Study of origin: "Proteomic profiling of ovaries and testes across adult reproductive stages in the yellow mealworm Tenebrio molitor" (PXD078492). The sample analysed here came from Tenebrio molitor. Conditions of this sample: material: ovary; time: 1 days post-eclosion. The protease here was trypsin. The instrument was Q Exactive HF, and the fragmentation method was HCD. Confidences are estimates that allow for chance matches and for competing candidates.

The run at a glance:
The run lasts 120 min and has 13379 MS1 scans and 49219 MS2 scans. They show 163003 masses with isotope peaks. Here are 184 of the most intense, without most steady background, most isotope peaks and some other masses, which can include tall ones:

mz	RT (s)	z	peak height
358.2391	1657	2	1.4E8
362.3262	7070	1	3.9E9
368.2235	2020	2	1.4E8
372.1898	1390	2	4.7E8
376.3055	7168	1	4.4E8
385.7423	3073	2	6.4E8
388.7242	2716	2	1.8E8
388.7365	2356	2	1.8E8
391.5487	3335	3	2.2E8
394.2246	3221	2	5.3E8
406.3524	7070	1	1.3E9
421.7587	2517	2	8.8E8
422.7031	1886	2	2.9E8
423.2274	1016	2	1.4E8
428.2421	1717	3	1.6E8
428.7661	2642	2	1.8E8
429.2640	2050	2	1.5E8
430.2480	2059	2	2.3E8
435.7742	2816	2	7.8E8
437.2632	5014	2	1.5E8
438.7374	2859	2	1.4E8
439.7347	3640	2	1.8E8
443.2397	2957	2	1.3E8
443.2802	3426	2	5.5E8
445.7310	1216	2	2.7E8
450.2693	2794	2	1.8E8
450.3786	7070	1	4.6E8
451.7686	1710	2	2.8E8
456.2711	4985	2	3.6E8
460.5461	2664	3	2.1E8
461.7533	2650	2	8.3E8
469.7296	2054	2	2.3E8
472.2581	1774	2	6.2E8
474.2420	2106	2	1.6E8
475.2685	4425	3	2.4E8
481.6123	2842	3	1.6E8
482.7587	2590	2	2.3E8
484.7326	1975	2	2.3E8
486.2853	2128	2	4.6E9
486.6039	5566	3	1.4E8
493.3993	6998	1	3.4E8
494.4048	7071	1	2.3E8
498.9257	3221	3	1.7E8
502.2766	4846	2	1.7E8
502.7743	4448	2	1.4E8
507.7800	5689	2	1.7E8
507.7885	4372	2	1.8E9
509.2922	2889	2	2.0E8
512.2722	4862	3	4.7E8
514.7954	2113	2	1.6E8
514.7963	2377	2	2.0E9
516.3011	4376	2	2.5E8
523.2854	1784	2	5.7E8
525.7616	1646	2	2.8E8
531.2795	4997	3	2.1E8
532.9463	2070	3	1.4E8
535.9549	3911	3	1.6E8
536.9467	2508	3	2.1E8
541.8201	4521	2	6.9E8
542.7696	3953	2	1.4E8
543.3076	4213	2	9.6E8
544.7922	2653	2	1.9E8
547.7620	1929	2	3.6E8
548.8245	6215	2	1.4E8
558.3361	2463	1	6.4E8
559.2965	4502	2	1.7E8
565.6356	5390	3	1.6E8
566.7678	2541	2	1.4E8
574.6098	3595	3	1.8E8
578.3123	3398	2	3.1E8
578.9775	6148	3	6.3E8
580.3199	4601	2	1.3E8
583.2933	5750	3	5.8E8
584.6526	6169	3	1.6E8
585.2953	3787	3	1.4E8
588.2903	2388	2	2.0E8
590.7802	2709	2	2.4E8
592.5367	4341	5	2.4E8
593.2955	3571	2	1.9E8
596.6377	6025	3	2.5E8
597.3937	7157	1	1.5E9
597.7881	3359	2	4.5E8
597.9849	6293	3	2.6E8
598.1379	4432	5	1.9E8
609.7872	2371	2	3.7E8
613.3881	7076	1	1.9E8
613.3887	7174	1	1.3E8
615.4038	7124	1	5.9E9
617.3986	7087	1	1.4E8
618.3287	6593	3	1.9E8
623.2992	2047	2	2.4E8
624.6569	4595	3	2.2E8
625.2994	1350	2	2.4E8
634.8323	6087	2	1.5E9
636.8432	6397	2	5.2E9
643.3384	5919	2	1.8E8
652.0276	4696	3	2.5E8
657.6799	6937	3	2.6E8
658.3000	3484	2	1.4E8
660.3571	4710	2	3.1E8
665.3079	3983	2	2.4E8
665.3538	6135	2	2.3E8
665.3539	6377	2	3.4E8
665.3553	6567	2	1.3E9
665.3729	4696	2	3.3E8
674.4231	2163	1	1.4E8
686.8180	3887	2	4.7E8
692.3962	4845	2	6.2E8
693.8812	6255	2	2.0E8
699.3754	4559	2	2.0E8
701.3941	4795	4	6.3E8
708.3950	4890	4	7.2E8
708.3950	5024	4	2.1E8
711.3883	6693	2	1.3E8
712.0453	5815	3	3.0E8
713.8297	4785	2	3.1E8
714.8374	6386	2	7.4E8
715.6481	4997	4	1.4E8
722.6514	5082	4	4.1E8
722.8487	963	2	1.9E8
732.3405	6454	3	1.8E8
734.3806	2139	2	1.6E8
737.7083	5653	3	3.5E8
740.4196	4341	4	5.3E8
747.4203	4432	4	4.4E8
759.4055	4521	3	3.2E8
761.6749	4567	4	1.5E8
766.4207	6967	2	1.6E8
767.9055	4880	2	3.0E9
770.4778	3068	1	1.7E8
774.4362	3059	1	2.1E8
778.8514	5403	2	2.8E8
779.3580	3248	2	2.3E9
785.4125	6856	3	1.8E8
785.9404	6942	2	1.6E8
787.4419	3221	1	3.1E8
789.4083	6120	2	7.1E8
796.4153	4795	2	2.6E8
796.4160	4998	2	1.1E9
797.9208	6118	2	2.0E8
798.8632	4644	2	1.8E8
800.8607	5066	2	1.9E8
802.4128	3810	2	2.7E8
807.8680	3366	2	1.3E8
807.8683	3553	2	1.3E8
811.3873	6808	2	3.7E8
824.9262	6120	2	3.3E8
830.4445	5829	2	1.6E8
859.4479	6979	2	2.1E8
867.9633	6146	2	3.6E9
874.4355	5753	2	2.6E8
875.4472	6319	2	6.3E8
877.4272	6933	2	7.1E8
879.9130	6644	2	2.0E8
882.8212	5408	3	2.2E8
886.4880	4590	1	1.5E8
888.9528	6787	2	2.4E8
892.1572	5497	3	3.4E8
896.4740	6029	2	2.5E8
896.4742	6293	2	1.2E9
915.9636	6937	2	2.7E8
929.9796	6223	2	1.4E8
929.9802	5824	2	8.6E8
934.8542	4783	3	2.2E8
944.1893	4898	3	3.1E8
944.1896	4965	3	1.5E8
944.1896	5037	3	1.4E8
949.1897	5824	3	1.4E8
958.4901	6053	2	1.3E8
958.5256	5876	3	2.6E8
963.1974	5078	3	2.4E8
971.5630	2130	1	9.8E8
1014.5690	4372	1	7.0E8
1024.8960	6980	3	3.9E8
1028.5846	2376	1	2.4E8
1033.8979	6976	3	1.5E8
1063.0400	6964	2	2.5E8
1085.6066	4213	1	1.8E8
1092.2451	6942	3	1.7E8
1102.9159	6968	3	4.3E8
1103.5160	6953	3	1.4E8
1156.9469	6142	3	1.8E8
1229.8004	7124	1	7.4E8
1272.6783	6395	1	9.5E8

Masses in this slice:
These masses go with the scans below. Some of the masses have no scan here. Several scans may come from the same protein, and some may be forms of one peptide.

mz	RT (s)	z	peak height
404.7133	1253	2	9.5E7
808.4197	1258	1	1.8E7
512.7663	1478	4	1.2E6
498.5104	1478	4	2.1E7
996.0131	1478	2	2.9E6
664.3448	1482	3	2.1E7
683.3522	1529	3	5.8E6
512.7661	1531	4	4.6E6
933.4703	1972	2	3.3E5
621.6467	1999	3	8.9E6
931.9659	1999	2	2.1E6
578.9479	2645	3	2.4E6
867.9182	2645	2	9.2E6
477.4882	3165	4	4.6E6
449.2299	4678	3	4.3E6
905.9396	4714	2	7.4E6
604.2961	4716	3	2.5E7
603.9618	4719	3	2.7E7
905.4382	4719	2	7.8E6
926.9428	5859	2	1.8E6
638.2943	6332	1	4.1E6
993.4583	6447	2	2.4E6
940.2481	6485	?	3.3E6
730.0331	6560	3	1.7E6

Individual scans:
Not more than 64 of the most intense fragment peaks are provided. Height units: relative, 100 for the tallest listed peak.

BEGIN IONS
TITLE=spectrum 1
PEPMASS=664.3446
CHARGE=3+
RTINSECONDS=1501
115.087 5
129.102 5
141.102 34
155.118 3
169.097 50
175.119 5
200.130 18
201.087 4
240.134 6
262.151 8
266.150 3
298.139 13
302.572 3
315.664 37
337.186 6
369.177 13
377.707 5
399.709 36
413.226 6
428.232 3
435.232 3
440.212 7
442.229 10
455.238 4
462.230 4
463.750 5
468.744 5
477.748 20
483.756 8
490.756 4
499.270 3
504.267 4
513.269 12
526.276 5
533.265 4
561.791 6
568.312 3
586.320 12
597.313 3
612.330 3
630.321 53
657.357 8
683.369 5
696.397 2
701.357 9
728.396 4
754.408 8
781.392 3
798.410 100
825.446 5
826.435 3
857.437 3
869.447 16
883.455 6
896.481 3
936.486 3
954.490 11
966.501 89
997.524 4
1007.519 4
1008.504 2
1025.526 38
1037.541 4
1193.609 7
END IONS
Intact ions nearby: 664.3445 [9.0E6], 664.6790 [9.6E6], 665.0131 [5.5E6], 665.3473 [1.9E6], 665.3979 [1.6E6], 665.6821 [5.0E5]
Best match: KKEEAPAEAAPAPAPAAESR
Confidence in the match: secure
Annotation:
b2++: 129.102
int(AP-CO): 141.102
int(AP): 169.097
y1: 175.119
int(EA): 201.087
int(APA): 240.134
y2: 262.151
int(PAP): 266.150
int(EAP): 298.139
y6++: 315.664
int(APAP): 337.186
int(EAPA): 369.177
b7++: 377.707
y8++: 399.709
int(PAEAA): 440.212
b8++: 442.229
y4: 462.230
b9-H2O++: 468.744
b9++: 477.748
y10++: 483.756
b10-H2O++: 504.267
b10++: 513.269
y5: 533.265
b11++: 561.791
b5-H2O: 568.312
b5: 586.320
b12++: 597.313
y6: 630.321
b6: 683.369
y7: 701.357
b7: 754.408
y8: 798.410
y9: 869.447
b8: 883.455
b9-H2O: 936.486
b9: 954.490
y10: 966.501
a10: 997.524
b10-H2O: 1007.519
b10-NH3: 1008.504
b10: 1025.526
y11: 1037.541
b12: 1193.609

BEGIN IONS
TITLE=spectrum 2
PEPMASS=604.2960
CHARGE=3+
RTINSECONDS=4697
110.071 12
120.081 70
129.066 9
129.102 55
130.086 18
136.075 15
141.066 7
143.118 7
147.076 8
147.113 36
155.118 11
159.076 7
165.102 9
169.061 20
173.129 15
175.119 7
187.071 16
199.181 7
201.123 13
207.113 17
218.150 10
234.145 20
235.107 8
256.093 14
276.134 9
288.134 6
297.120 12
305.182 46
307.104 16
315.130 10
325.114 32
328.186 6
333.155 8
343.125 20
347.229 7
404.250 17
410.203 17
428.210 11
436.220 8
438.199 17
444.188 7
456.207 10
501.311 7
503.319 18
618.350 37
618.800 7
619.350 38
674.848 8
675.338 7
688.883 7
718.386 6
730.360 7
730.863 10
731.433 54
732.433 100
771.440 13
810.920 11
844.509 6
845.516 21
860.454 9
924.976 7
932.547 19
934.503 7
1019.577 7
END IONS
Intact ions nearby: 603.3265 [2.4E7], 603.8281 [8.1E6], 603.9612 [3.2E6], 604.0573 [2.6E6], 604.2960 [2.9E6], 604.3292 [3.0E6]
Best match: EGFQLMDNDKDGIISK with an M+1 precursor
Confidence in the match: probable
Annotation:
immonium F: 120.081
y1-H2O: 129.102
y1-NH3: 130.086
y1: 147.113
a2: 159.076
b2-H2O: 169.061
b2: 187.071
y2: 234.145
y3: 347.229
b4-H2O: 444.188
y12++: 674.848
y13-NH3++: 730.360
y13-NH3++ isotope: 730.863

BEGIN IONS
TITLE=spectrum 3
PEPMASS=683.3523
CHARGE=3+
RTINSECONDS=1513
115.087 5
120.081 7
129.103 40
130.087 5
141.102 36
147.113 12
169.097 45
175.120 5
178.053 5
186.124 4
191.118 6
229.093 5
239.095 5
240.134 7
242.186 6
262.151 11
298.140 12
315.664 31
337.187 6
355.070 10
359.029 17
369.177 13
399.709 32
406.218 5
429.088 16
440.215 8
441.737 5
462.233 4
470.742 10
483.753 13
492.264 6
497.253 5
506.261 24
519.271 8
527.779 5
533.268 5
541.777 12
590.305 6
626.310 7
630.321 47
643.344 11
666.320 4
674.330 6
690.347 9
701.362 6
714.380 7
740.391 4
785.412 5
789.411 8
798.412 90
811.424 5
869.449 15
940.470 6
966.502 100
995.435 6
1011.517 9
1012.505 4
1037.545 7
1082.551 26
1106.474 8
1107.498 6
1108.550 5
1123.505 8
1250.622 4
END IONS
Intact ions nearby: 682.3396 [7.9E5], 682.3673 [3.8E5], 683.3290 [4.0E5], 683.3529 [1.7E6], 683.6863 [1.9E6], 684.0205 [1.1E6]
Best match: KKE[Carbamidomethyl]EAPAEAAPAPAPAAESR
Confidence in the match: outside chance
Other candidates: KKEE[Carbamidomethyl]APAEAAPAPAPAAESR (outside chance); [Carbamidomethyl]-KKEEAPAEAAPAPAPAAESR (outside chance); KK[Carbamidomethyl]EEAPAEAAPAPAPAAESR (outside chance)
Annotation for the leading candidate:
b2++: 129.103
int(AP-CO): 141.102
int(AP): 169.097
y1: 175.120
int(APA): 240.134
y2: 262.151
int(EAP): 298.140
y6++: 315.664
int(APAP): 337.187
int(EAPA): 369.177
y8++: 399.709
b7++: 406.218
int(PAEAA): 440.215
y4: 462.233
b8++: 470.742
y10++: 483.753
b9-H2O++: 497.253
b9++: 506.261
y11++: 519.271
y5: 533.268
b10++: 541.777
b11++: 590.305
b5-NH3: 626.310
y6: 630.321
b5: 643.344
y7: 701.362
b6: 740.391
b16-NH3++: 785.412
y8: 798.412
b7: 811.424
y9: 869.449
b8: 940.470
y10: 966.502
b9: 1011.517
y11: 1037.545
b10: 1082.551
b12: 1250.622

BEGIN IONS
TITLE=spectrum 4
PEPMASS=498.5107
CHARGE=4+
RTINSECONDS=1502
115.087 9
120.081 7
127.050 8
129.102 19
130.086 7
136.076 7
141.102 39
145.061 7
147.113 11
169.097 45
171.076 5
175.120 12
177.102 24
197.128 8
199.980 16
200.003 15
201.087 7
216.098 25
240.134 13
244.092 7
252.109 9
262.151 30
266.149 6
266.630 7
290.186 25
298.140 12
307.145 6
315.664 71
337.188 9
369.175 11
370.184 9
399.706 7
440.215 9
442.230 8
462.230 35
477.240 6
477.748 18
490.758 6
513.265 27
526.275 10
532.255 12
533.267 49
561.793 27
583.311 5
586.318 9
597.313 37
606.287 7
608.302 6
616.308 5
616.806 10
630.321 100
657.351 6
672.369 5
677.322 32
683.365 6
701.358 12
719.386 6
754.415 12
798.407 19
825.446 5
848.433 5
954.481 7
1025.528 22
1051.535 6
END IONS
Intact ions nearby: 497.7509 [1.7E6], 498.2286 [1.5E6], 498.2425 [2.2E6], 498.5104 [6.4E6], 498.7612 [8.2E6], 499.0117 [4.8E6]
The same neutral mass as scan 1, at another charge and at about the same time. The peaks in common include scan 1's y2, y4, y5, y6, y6++, y7, y8 and y8++.
Best match: KKEEAPAEAAPAPAPAAESR
Confidence in the match: secure
Annotation:
b2++: 129.102
int(AP-CO): 141.102
int(AP): 169.097
y1: 175.120
int(EA): 201.087
int(APA): 240.134
y2: 262.151
int(PAP): 266.149
int(EAP): 298.140
y6++: 315.664
int(APAP): 337.188
int(EAPA): 369.175
y8++: 399.706
int(PAEAA): 440.215
b8++: 442.230
y4: 462.230
b9++: 477.748
b10++: 513.265
y5: 533.267
b11++: 561.793
b5: 586.318
b12++: 597.313
y6: 630.321
b6: 683.365
y7: 701.358
b7: 754.415
y8: 798.407
b9: 954.481
b10: 1025.528

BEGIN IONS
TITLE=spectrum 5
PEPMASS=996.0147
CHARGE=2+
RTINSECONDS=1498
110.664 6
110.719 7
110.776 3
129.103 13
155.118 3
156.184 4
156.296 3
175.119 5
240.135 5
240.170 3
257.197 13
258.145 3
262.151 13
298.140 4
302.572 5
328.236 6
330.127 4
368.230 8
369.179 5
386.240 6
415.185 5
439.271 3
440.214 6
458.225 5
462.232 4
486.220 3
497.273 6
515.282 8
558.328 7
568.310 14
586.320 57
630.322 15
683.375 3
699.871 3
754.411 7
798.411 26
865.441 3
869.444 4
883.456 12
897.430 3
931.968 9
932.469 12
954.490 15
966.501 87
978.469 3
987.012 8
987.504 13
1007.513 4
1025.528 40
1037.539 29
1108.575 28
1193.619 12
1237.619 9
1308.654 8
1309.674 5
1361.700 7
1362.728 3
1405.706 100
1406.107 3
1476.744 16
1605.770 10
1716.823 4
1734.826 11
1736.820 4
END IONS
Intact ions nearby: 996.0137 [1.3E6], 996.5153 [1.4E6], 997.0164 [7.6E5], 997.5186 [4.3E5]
Same neutral mass as scan 4, in a different charge state and at about the same time. Shared peaks include scan 4's b7, b9, b10, y1, y2, y4, y6 and y8.
Best match: KKEEAPAEAAPAPAPAAESR
Confidence in the match: secure
Annotation:
y1: 175.119
int(APA): 240.135
b2-NH3: 240.170
b2: 257.197
int(KE): 258.145
y2: 262.151
int(EAP): 298.140
b3-H2O: 368.230
int(EAPA): 369.179
b3: 386.240
int(PAEAA): 440.214
int(KEEA): 458.225
y4: 462.232
b4-H2O: 497.273
b4: 515.282
a5: 558.328
b5-H2O: 568.310
b5: 586.320
y6: 630.322
b6: 683.375
b7: 754.411
y8: 798.411
b18++: 865.441
y9: 869.444
b8: 883.456
y19++: 931.968
y19++ isotope: 932.469
b9: 954.490
y10: 966.501
prec-H2O++: 987.012
prec-NH3++: 987.504
b10-H2O: 1007.513
b10: 1025.528
y11: 1037.539
y12: 1108.575
b12: 1193.619
y13: 1237.619
y14: 1308.654
b14: 1361.700
y15: 1405.706
y16: 1476.744
y18-H2O: 1716.823
y18: 1734.826

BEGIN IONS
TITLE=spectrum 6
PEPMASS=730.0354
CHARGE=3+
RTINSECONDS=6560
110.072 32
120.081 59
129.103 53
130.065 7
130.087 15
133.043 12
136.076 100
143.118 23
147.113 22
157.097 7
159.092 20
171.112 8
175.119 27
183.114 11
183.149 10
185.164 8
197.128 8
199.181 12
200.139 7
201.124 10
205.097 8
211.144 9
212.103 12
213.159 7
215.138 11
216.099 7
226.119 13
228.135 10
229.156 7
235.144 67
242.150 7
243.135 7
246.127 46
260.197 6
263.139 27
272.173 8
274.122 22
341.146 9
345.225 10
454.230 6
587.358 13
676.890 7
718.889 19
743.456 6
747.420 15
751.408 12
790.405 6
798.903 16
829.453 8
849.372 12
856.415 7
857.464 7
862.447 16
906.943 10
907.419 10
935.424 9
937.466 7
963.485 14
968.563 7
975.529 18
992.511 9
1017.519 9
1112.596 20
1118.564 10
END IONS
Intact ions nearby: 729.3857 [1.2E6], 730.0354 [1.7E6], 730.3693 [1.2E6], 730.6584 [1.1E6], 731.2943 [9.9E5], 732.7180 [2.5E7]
Best match: YVLTDC[Carbamidomethyl]PNLHLDGLMTIGR
Confidence in the match: secure
Annotation:
immonium H: 110.072
immonium C(cam): 133.043
immonium Y: 136.076
int(GL-CO): 143.118
int(GL): 171.112
y1: 175.119
int(VL-CO): 185.164
int(LT-H2O): 197.128
int(NL-CO): 200.139
int(PN): 212.103
int(VL): 213.159
int(LT): 215.138
int(NL): 228.135
a2: 235.144
b2: 263.139
y3: 345.225
y13++: 718.889
y7: 747.420
y14++: 798.903
y15++: 856.415
y8: 862.447
y16++: 906.943
y17++: 963.485
y9: 975.529
y10: 1112.596

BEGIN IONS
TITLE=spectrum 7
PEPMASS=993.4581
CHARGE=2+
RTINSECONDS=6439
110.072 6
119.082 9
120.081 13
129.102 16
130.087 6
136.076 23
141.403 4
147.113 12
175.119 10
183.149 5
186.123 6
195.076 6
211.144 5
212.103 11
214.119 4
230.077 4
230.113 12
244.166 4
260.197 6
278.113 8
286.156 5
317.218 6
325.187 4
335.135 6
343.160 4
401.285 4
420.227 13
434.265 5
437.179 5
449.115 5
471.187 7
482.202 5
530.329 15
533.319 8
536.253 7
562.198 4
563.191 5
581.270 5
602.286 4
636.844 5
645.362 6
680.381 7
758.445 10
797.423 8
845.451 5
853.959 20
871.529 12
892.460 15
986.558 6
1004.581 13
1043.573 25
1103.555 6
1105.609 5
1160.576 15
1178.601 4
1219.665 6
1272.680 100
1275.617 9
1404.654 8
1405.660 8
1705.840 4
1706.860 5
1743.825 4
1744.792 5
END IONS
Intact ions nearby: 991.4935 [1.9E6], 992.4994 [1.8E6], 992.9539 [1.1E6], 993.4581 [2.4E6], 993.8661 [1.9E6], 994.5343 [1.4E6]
Best match: FGYNVEDGPNPDFIC[Carbamidomethyl]LK with an M+1 precursor
Confidence in the match: secure
Annotation:
immonium F: 120.081
y1-H2O: 129.102
y1-NH3: 130.087
immonium Y: 136.076
y1: 147.113
y2: 260.197
int(GYN): 335.135
int(NVE): 343.160
y3: 420.227
b4: 482.202
b5: 581.270
y5: 680.381
y7: 892.460
y9: 1103.555
y10: 1160.576
y12: 1404.654
y12 isotope: 1405.660

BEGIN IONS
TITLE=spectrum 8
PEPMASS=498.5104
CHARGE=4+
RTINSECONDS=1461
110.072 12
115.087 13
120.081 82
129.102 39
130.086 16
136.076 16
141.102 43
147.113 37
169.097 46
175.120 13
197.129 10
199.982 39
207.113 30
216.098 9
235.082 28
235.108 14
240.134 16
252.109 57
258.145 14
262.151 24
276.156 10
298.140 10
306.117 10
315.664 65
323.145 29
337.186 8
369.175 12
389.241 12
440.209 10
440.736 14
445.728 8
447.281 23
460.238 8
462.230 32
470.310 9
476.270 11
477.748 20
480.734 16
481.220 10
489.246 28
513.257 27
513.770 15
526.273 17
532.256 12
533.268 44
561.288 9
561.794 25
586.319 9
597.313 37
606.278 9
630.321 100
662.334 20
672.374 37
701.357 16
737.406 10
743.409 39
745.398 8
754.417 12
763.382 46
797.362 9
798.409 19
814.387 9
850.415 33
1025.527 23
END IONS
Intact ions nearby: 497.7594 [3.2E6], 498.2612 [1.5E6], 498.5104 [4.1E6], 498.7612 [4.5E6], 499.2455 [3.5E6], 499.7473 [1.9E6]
The same neutral mass as scan 1, in a different charge state. Shared peaks include scan 1's y1, y2, y4, y5, y6, y6++, y7 and y8.
Best match: KKEEAPAEAAPAPAPAAESR
Confidence in the match: secure
Annotation:
b2++: 129.102
y1: 175.120
int(APA): 240.134
b4++: 258.145
y2: 262.151
int(EAP): 298.140
y6++: 315.664
int(APAP): 337.186
int(EAPA): 369.175
y4: 462.230
b9++: 477.748
y5: 533.268
b11++: 561.794
b5: 586.319
b12++: 597.313
y6: 630.321
y7: 701.357
y8: 798.409
b10: 1025.527
Likely also present: NHAPWLEK, 2+, precursor 497.76. Ions: y1 147.113, b2 252.109, y2 276.156, b3 323.145, y3 389.241, b5 606.278, y5 672.374, y6 743.409

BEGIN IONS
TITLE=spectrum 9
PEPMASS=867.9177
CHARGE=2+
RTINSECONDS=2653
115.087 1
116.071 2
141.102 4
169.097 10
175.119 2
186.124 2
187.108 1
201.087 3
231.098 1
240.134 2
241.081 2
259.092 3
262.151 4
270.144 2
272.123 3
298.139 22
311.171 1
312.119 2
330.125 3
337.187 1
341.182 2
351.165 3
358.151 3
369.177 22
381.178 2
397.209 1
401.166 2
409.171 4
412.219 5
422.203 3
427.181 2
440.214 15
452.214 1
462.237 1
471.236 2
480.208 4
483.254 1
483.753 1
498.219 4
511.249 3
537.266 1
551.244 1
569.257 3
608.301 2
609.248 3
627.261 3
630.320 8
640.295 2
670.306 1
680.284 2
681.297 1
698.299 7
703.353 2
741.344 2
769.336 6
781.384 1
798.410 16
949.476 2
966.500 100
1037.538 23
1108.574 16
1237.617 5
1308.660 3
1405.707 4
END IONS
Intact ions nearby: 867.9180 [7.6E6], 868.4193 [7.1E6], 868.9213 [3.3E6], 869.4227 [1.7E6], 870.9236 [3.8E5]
Relative to scan 1, the neutral mass is about 256.19 Da lighter. The peaks in common include scan 1's y1, y2, y6, y8, y10, y10++ and y11. Moved by the same mass: that scan's b6 to 427.181 (b4 here), b7 to 498.219 (b5 here), b8 to 627.261 (b6 here), b9 to 698.299 (b7 here), b10 to 769.336 (b8 here).
Best match: EEAPAEAAPAPAPAAESR
Confidence in the match: secure
Annotation:
int(AP-CO): 141.102
int(AP): 169.097
y1: 175.119
int(EA): 201.087
a2: 231.098
int(APA): 240.134
b2-H2O: 241.081
b2: 259.092
y2: 262.151
int(AEA): 272.123
int(EAP): 298.139
int(AAPA): 311.171
b3-H2O: 312.119
int(APAP): 337.187
int(EAPA): 369.177
b4-H2O: 409.171
b4: 427.181
int(PAEAA): 440.214
b5-H2O: 480.208
y10++: 483.753
b5: 498.219
int(PAEAAP): 537.266
b6-H2O: 609.248
b6: 627.261
y6: 630.320
a7: 670.306
b7-H2O: 680.284
b7: 698.299
y15++: 703.353
a8: 741.344
b8: 769.336
y8-NH3: 781.384
y8: 798.410
y10-NH3: 949.476
y10: 966.500
y11: 1037.538
y12: 1108.574
y13: 1237.617
y14: 1308.660
y15: 1405.707

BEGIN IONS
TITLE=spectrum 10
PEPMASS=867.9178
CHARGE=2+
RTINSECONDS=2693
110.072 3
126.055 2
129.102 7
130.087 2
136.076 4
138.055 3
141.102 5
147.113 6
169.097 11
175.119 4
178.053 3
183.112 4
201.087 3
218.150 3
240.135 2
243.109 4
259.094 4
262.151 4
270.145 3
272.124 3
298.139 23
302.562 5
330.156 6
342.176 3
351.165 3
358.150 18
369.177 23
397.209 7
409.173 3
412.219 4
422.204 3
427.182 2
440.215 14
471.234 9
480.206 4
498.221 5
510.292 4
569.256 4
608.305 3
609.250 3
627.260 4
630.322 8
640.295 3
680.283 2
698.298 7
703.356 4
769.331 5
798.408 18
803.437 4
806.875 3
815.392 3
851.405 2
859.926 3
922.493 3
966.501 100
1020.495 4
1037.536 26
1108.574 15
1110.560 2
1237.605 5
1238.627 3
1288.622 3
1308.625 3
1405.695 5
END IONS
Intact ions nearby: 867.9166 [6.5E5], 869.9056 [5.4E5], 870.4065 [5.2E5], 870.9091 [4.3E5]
Same precursor as scan 9. The peaks in common include scan 9's y6, y8, y10, y11, y12, y13, y15 and y15++.
Best match: EEAPAEAAPAPAPAAESR
Confidence in the match: secure
Annotation:
int(AP-CO): 141.102
int(AP): 169.097
y1: 175.119
int(EA): 201.087
int(APA): 240.135
b2: 259.094
y2: 262.151
int(AEA): 272.124
int(EAP): 298.139
int(EAPA): 369.177
b4-H2O: 409.173
b4: 427.182
int(PAEAA): 440.215
b5-H2O: 480.206
b5: 498.221
b6-H2O: 609.250
b6: 627.260
y6: 630.322
b7-H2O: 680.283
b7: 698.298
y15++: 703.356
b8: 769.331
y8: 798.408
y10: 966.501
y11-NH3: 1020.495
y11: 1037.536
y12: 1108.574
y13: 1237.605
y15: 1405.695

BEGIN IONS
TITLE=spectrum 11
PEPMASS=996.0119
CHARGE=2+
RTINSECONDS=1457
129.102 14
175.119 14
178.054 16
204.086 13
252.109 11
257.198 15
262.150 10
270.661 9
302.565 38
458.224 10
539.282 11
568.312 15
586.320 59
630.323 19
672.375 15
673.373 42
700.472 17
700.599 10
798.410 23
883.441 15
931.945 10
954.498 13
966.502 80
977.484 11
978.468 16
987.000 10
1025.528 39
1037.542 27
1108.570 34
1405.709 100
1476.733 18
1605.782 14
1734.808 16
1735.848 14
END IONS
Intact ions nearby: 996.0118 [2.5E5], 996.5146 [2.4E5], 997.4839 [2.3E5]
Same neutral mass as scan 1, in a different charge state. Recurring here: that scan's b9, b10, y1, y2, y6, y8, y10 and y11.
Best match: KKEEAPAEAAPAPAPAAESR
Confidence in the match: secure
Annotation:
y1: 175.119
b2: 257.198
y2: 262.150
int(KEEA): 458.224
b5-H2O: 568.312
b5: 586.320
y6: 630.323
y8: 798.410
b8: 883.441
b9: 954.498
y10: 966.502
prec-H2O++: 987.000
b10: 1025.528
y11: 1037.542
y12: 1108.570
y15: 1405.709
y16: 1476.733
y17: 1605.782
y18: 1734.808

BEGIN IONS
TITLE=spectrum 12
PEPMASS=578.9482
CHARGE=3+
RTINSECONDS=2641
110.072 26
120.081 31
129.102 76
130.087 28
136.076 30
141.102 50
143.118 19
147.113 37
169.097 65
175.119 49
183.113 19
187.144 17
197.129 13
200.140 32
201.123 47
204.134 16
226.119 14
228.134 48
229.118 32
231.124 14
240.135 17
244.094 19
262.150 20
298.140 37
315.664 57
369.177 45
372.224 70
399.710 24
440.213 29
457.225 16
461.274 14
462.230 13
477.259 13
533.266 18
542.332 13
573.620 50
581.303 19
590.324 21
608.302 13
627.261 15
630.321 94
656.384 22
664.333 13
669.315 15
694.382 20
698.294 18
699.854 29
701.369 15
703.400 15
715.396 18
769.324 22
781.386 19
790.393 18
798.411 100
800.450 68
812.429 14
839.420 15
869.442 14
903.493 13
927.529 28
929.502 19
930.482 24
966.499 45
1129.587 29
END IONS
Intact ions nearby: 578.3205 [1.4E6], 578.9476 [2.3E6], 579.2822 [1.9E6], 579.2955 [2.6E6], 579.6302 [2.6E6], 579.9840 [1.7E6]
The same neutral mass as scan 10, in a different charge state. The peaks in common include scan 10's b6, b7, y1, y2, y6, y8 and y10.
Best match: EEAPAEAAPAPAPAAESR
Confidence in the match: secure
Annotation:
y1: 175.119
int(APA): 240.135
y2: 262.150
int(EAP): 298.140
y6++: 315.664
int(EAPA): 369.177
y8++: 399.710
int(PAEAA): 440.213
y4: 462.230
y5: 533.266
b6: 627.261
y6: 630.321
b7: 698.294
y8-NH3: 781.386
y8: 798.411
y9: 869.442
y10: 966.499

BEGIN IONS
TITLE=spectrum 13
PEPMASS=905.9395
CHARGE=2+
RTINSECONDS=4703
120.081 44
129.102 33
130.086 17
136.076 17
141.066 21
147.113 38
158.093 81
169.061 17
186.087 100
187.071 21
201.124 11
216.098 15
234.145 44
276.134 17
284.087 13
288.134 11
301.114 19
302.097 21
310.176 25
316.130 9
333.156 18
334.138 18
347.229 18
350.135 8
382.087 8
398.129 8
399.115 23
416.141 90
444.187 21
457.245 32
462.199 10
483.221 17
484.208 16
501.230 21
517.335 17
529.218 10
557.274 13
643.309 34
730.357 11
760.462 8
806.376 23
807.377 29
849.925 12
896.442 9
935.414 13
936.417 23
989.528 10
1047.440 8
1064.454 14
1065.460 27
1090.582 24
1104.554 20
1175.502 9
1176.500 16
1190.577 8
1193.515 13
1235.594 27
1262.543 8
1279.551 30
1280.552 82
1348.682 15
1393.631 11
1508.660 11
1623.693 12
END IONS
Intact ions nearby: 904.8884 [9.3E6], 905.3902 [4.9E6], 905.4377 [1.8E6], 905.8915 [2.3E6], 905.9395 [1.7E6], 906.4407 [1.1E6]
Best match: EGFQLMDNDKDGIISK with an M+1 precursor
Confidence in the match: secure
Annotation:
immonium F: 120.081
y1-H2O: 129.102
y1-NH3: 130.086
y1: 147.113
b2-H2O: 169.061
b2: 187.071
y2: 234.145
b3-H2O: 316.130
int(GFQ): 333.156
b3: 334.138
y3: 347.229
b4-H2O: 444.187
b4: 462.199
y5: 517.335
b5-H2O: 557.274
y13-NH3++: 730.357
y7: 760.462
prec-H2O++: 896.442
y9: 989.528
y10: 1104.554
y11: 1235.594
y12: 1348.682

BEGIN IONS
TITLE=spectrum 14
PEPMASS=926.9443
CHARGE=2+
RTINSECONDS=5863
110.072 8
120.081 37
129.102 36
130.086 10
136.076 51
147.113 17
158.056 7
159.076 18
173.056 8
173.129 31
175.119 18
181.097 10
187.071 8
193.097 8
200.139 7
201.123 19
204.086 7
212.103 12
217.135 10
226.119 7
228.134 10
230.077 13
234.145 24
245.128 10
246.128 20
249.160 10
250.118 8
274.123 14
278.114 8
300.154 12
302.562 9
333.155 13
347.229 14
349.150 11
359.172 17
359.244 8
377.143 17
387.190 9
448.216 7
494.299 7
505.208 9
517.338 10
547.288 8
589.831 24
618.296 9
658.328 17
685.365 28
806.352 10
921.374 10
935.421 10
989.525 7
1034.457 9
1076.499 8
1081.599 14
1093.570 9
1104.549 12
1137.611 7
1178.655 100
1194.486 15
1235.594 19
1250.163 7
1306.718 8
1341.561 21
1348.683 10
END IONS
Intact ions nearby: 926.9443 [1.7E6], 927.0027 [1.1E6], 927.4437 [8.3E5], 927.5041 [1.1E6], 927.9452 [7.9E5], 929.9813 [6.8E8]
Best match: [Carbamyl]-EGFQLMDNDKDGIISK
Confidence in the match: probable
Annotation:
immonium F: 120.081
y1-H2O: 129.102
y1-NH3: 130.086
y1: 147.113
b1: 173.056
b2: 230.077
y2: 234.145
int(GFQ): 333.155
y3: 347.229
a3: 349.150
b3: 377.143
b4: 505.208
y5: 517.338
b5: 618.296
y9: 989.525
y10: 1104.549
y11: 1235.594
y12: 1348.683

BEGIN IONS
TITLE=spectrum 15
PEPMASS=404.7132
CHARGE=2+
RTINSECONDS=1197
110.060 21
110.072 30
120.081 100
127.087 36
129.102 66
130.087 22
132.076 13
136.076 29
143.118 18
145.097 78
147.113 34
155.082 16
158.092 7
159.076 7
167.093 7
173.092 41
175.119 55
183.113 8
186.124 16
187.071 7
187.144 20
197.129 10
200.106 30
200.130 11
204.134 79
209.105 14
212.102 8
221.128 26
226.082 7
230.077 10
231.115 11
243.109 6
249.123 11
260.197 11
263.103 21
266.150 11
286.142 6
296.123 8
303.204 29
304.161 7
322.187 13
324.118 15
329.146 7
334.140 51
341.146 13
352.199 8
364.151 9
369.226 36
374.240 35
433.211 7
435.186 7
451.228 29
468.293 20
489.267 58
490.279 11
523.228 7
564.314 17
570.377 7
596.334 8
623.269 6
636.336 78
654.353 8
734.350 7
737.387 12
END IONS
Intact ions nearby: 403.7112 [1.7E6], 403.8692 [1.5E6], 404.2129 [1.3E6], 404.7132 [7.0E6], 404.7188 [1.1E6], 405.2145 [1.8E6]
Best match: ATFDAVGK
Confidence in the match: secure
Annotation:
immonium F: 120.081
y1-H2O: 129.102
y1-NH3: 130.087
a2: 145.097
y1: 147.113
b2-H2O: 155.082
int(DA-CO): 159.076
b2: 173.092
y2-H2O: 186.124
int(DA): 187.071
y2: 204.134
int(TF-CO): 221.128
int(TF): 249.123
int(FD): 263.103
int(DAV): 286.142
y3: 303.204
int(FDA): 334.140
int(TFD): 364.151
y4: 374.240
int(FDAV): 433.211
b4: 435.186
y5: 489.267
y6: 636.336
y7: 737.387

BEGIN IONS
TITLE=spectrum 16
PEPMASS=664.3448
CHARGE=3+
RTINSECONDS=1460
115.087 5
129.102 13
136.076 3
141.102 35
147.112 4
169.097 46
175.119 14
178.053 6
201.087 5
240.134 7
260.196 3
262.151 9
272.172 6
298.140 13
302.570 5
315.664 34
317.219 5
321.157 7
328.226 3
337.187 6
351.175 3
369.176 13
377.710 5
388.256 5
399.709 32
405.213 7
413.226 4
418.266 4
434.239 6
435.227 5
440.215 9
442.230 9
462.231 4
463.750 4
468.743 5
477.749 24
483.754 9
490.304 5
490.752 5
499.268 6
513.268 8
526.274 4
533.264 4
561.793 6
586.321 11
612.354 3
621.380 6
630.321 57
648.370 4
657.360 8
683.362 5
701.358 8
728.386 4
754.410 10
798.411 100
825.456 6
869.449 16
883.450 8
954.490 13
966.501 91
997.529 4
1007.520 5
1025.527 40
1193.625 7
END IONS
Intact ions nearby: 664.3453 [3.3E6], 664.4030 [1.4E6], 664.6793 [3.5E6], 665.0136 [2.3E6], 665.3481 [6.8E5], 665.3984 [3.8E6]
The same neutral mass as scan 8, at another charge and at about the same time. Shared peaks include scan 8's y1, y2, y4, y5, y6, y6++, y7 and y8.
Best match: KKEEAPAEAAPAPAPAAESR
Confidence in the match: secure
Annotation:
b2++: 129.102
int(AP-CO): 141.102
int(AP): 169.097
y1: 175.119
int(EA): 201.087
int(APA): 240.134
y2: 262.151
int(EAP): 298.140
y6++: 315.664
int(APAP): 337.187
int(EAPA): 369.176
b7++: 377.710
y8++: 399.709
int(PAPAP): 434.239
y9++: 435.227
int(PAEAA): 440.215
b8++: 442.230
y4: 462.231
b9-H2O++: 468.743
b9++: 477.749
y10++: 483.754
b10++: 513.268
y5: 533.264
b11++: 561.793
b5: 586.321
y6: 630.321
y7: 701.358
b7: 754.410
y8: 798.411
y9: 869.449
b8: 883.450
b9: 954.490
y10: 966.501
a10: 997.529
b10-H2O: 1007.520
b10: 1025.527
b12: 1193.625

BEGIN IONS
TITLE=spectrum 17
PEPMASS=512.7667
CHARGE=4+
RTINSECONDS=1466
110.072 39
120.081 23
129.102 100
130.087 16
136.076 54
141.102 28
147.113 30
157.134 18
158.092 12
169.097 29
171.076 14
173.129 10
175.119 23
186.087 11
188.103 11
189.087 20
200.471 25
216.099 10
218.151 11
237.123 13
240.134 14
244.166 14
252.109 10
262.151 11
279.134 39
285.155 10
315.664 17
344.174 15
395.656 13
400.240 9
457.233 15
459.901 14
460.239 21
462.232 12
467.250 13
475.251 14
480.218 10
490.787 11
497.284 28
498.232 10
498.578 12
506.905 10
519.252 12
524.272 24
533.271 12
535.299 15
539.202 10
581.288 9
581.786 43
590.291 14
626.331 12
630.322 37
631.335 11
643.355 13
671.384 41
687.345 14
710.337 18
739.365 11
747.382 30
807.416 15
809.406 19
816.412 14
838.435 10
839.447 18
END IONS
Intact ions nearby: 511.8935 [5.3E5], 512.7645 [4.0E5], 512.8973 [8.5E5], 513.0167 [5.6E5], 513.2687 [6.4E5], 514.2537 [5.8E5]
Best match: KKEEAPAE[Carbamidomethyl]AAPAPAPAAESR
Confidence in the match: outside chance
Other candidates: KKE[Carbamidomethyl]EAPAEAAPAPAPAAESR (outside chance); KKEE[Carbamidomethyl]APAEAAPAPAPAAESR (outside chance)
Annotation for the leading candidate:
b2++: 129.102
y1-NH3: 158.092
y1: 175.119
int(APA): 240.134
y2: 262.151
y6++: 315.664
y4: 462.232
y5: 533.271
b11-NH3++: 581.786
y6: 630.322

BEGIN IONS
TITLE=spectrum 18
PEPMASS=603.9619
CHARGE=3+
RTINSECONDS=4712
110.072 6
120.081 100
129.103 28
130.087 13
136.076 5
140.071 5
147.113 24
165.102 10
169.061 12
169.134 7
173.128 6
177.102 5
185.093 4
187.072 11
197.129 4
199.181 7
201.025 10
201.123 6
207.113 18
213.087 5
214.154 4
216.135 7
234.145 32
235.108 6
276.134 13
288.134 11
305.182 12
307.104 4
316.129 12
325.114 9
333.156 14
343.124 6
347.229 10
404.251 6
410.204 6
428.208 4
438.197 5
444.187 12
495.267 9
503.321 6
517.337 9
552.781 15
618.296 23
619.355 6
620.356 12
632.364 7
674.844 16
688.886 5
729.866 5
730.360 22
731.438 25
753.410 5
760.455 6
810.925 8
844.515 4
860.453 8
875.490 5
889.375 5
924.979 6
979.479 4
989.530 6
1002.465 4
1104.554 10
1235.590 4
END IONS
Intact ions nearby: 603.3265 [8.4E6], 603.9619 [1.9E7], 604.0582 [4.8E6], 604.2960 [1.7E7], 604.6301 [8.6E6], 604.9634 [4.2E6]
Against scan 14, this peptide measures about 43.01 Da lighter. Shared peaks include that scan's y1, y2, y3, y5, y9, y10 and y11. Shifted by that mass: scan 14's b2 to 187.072.
Best match: EGFQLMDNDKDGIISK
Confidence in the match: secure
Annotation:
immonium F: 120.081
y1-H2O: 129.103
y1-NH3: 130.087
y1: 147.113
b2-H2O: 169.061
int(IS-CO): 173.128
b2: 187.072
int(IS): 201.123
y2-H2O: 216.135
y2: 234.145
int(FQ): 276.134
b3-H2O: 316.129
int(GFQ): 333.156
y3: 347.229
b4-H2O: 444.187
y9++: 495.267
y5: 517.337
y10++: 552.781
y11++: 618.296
y6: 632.364
y12++: 674.844
y13-H2O++: 729.866
y13-NH3++: 730.360
y7: 760.455
y8: 875.490
y9: 989.530
y10: 1104.554
y11: 1235.590

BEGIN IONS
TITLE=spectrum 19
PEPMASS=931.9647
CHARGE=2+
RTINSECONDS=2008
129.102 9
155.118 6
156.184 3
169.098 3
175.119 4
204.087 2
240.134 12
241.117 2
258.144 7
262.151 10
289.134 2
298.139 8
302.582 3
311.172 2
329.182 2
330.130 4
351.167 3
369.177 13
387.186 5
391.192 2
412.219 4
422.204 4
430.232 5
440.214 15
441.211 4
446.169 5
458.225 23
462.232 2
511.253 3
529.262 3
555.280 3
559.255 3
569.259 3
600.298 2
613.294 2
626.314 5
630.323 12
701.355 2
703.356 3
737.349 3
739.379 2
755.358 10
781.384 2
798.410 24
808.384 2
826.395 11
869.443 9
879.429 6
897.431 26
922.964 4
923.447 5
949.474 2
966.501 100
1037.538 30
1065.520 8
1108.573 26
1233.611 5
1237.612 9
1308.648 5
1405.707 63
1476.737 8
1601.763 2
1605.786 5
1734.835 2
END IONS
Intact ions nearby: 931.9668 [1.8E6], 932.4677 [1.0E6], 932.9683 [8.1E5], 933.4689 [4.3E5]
Compared with scan 12, this peptide measures about 128.09 Da heavier. Recurring here: that scan's y1, y2, y4, y6, y8, y9 and y10. Moved by the same mass: scan 12's b6 to 755.358 (b7 here), b7 to 826.395 (b8 here).
Best match: KEEAPAEAAPAPAPAAESR
Confidence in the match: secure
Annotation:
int(AP): 169.098
y1: 175.119
b2-H2O: 240.134
b2-NH3: 241.117
b2: 258.144
y2: 262.151
int(EAP): 298.139
int(AAPA): 311.172
int(EEA): 330.130
b3-H2O: 369.177
b3: 387.186
y3: 391.192
a4: 430.232
b4-H2O: 440.214
b4: 458.225
y4: 462.232
b5: 555.280
y6-NH3: 613.294
b6: 626.314
y6: 630.323
y7: 701.355
y15++: 703.356
b7-H2O: 737.349
b7: 755.358
y8-NH3: 781.384
y8: 798.410
b8-H2O: 808.384
b8: 826.395
y9: 869.443
b9-H2O: 879.429
b9: 897.431
prec-H2O++: 922.964
prec-NH3++: 923.447
y10-NH3: 949.474
y10: 966.501
y11: 1037.538
b11: 1065.520
y12: 1108.573
b13: 1233.611
y13: 1237.612
y14: 1308.648
y15: 1405.707
y16: 1476.737
y17: 1605.786
y18: 1734.835

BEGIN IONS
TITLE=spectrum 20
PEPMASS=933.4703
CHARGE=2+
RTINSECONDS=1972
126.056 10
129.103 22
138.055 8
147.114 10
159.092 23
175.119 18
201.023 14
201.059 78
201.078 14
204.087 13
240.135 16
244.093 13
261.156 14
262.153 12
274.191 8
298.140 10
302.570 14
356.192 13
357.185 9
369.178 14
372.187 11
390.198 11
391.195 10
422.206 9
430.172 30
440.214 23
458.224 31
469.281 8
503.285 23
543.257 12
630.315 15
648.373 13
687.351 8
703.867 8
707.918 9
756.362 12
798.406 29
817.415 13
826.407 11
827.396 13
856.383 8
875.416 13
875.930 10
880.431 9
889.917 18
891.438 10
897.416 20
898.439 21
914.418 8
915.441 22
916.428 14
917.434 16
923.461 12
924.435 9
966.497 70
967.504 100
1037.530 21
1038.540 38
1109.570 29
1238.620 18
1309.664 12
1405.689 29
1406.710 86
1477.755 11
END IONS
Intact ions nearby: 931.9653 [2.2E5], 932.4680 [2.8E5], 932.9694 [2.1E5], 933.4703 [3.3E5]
Best match: KEEAPAEAAPAPAPAAESR with an M+3 precursor
Confidence in the match: probable
Annotation:
y1: 175.119
b2-H2O: 240.135
y2: 262.153
int(EAP): 298.140
b3-H2O: 369.178
y3: 391.195
b4-H2O: 440.214
b4: 458.224
y6: 630.315
y8: 798.406
b8: 826.407
b9: 897.416
prec-NH3++: 923.461
y10: 966.497
y10 isotope: 967.504
y11: 1037.530
y11 isotope: 1038.540
y15: 1405.689

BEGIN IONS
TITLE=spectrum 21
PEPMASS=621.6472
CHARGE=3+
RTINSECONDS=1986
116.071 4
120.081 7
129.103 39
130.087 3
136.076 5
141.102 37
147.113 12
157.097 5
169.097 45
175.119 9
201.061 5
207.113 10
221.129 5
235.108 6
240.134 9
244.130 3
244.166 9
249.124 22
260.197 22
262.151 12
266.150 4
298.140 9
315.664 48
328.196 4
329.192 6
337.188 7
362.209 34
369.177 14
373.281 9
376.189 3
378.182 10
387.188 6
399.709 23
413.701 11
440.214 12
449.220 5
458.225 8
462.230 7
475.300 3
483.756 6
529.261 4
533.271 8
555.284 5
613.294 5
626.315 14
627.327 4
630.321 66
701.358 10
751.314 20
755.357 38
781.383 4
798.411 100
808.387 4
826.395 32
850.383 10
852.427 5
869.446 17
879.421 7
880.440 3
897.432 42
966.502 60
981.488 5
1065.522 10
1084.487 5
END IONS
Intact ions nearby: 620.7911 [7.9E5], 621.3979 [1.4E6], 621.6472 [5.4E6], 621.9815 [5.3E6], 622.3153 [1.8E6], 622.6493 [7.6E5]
The same neutral mass as scan 19, at another charge and at about the same time. Recurring here: that scan's y1, y2, y4, y6, y7, y8, y9 and y10.
Best match: KEEAPAEAAPAPAPAAESR
Confidence in the match: secure
Annotation:
int(AP-CO): 141.102
int(AP): 169.097
y1: 175.119
b2-H2O: 240.134
y2: 262.151
int(PAP): 266.150
int(EAP): 298.140
y6++: 315.664
int(APAP): 337.188
b3-H2O: 369.177
b7++: 378.182
b3: 387.188
y8++: 399.709
b8++: 413.701
b4-H2O: 440.214
b9++: 449.220
b4: 458.225
y4: 462.230
y10++: 483.756
y5: 533.271
b5: 555.284
y6-NH3: 613.294
b6: 626.315
y6: 630.321
y7: 701.358
b7: 755.357
y8-NH3: 781.383
y8: 798.411
b8-H2O: 808.387
b8: 826.395
y9-NH3: 852.427
y9: 869.446
b9-H2O: 879.421
b9: 897.432
y10: 966.502
b11: 1065.522

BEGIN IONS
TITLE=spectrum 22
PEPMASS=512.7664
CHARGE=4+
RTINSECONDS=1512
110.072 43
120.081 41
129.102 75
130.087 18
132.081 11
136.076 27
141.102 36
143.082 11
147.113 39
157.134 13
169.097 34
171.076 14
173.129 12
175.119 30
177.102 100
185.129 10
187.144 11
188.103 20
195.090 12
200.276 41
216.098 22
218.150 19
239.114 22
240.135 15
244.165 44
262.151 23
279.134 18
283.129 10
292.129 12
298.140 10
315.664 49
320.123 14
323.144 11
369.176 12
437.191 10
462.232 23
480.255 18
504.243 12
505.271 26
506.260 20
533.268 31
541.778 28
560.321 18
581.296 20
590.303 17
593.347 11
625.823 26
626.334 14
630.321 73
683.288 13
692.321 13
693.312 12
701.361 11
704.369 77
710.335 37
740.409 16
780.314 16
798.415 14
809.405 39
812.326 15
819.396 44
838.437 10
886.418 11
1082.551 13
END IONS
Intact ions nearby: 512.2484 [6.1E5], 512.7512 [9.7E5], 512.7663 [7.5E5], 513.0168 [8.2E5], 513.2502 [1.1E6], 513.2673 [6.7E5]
Best match: KKEEAPAE[Carbamidomethyl]AAPAPAPAAESR
Confidence in the match: outside chance
Other candidates: KKE[Carbamidomethyl]EAPAEAAPAPAPAAESR (outside chance); KKEE[Carbamidomethyl]APAEAAPAPAPAAESR (outside chance); KK[Carbamidomethyl]EEAPAEAAPAPAPAAESR (outside chance)
Annotation for the leading candidate:
b2++: 129.102
y1: 175.119
int(APA): 240.135
y2: 262.151
int(EAP): 298.140
y6++: 315.664
int(EAPA): 369.176
y4: 462.232
b9++: 506.260
y5: 533.268
b10++: 541.778
b11-H2O++: 581.296
b11++: 590.303
b12++: 625.823
y6: 630.321
y7: 701.361
y8: 798.415
b10: 1082.551

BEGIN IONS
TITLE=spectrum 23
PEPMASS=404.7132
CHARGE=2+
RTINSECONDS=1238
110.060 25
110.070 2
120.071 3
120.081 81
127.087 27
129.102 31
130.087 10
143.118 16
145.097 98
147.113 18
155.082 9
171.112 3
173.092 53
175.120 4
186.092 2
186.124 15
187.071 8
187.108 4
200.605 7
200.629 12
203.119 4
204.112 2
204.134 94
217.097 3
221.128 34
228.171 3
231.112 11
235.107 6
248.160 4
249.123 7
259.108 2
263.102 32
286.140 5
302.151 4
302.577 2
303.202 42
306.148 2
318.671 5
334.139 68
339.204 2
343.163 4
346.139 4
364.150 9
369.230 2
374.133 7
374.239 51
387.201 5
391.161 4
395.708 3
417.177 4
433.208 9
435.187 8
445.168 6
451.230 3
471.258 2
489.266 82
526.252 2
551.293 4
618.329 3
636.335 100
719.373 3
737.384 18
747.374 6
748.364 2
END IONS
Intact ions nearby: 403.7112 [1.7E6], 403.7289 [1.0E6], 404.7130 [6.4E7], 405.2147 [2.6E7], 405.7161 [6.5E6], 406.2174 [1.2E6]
Same precursor as scan 15. Shared peaks include scan 15's b4, y1, y2, y3, y4, y5, y6 and y7.
Best match: ATFDAVGK
Confidence in the match: secure
Annotation:
immonium F: 120.081
y1-H2O: 129.102
y1-NH3: 130.087
int(AV-CO): 143.118
a2: 145.097
y1: 147.113
b2-H2O: 155.082
int(AV): 171.112
b2: 173.092
y2-H2O: 186.124
int(DA): 187.071
y2-NH3: 187.108
y2: 204.134
int(TF-CO): 221.128
int(TF-H2O): 231.112
int(FD-CO): 235.107
int(TF): 249.123
int(FD): 263.102
int(DAV): 286.140
b3-H2O: 302.151
y3: 303.202
y6++: 318.671
int(FDA): 334.139
int(DAVG): 343.163
int(TFD-H2O): 346.139
int(TFD): 364.150
y4: 374.239
prec-H2O++: 395.708
b4-H2O: 417.177
int(FDAV): 433.208
b4: 435.187
y5-H2O: 471.258
y5: 489.266
y6-H2O: 618.329
y6: 636.335
y7-H2O: 719.373
y7: 737.384

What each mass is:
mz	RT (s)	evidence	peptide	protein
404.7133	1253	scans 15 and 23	ATFDAVGK	EF-hand domain-containing protein (A0A8J6HQ82)
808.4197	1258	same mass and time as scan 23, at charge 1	ATFDAVGK	EF-hand domain-containing protein (A0A8J6HQ82)
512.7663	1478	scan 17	KKEEAPAE[Carbamidomethyl]AAPAPAPAAESR (only a guess)	EF-hand domain-containing protein (A0A8J6HQ82), if the peptide is right
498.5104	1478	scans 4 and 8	KKEEAPAEAAPAPAPAAESR	EF-hand domain-containing protein (A0A8J6HQ82)
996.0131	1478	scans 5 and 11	KKEEAPAEAAPAPAPAAESR	EF-hand domain-containing protein (A0A8J6HQ82)
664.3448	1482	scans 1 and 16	KKEEAPAEAAPAPAPAAESR	EF-hand domain-containing protein (A0A8J6HQ82)
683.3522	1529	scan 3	KKE[Carbamidomethyl]EAPAEAAPAPAPAAESR (only a guess)	EF-hand domain-containing protein (A0A8J6HQ82), if the peptide is right
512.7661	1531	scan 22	KKEEAPAE[Carbamidomethyl]AAPAPAPAAESR (only a guess)	EF-hand domain-containing protein (A0A8J6HQ82), if the peptide is right
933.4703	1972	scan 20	KEEAPAEAAPAPAPAAESR with an M+3 precursor	EF-hand domain-containing protein (A0A8J6HQ82)
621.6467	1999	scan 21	KEEAPAEAAPAPAPAAESR	EF-hand domain-containing protein (A0A8J6HQ82)
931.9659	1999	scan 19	KEEAPAEAAPAPAPAAESR	EF-hand domain-containing protein (A0A8J6HQ82)
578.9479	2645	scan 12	EEAPAEAAPAPAPAAESR	EF-hand domain-containing protein (A0A8J6HQ82)
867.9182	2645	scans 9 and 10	EEAPAEAAPAPAPAAESR	EF-hand domain-containing protein (A0A8J6HQ82)
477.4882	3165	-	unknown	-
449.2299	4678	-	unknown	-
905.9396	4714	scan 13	EGFQLMDNDKDGIISK with an M+1 precursor	EF-hand domain-containing protein (A0A8J6HQ82)
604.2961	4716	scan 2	EGFQLMDNDKDGIISK with an M+1 precursor	EF-hand domain-containing protein (A0A8J6HQ82)
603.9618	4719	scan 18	EGFQLMDNDKDGIISK	EF-hand domain-containing protein (A0A8J6HQ82)
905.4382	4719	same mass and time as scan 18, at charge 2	EGFQLMDNDKDGIISK	EF-hand domain-containing protein (A0A8J6HQ82)
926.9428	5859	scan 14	[Carbamyl]-EGFQLMDNDKDGIISK	EF-hand domain-containing protein (A0A8J6HQ82)
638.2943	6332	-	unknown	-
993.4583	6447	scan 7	FGYNVEDGPNPDFIC[Carbamidomethyl]LK with an M+1 precursor	EF-hand domain-containing protein (A0A8J6HQ82)
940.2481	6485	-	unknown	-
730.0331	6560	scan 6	YVLTDC[Carbamidomethyl]PNLHLDGLMTIGR	EF-hand domain-containing protein (A0A8J6HQ82)

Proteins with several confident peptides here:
- Scans 1, 2, 4, 5, 6, 7, 8, 9, 10, 11, 12, 13, 14, 15, 16, 18, 19, 20, 21 and 23: 7 peptides of EF-hand domain-containing protein (GEV33_003189, A0A8J6HQ82). These scans cover residues 56-91, 132-151, 182-197 and 202-209 of its 323 residues. Scans 3, 17 and 22 may belong here too.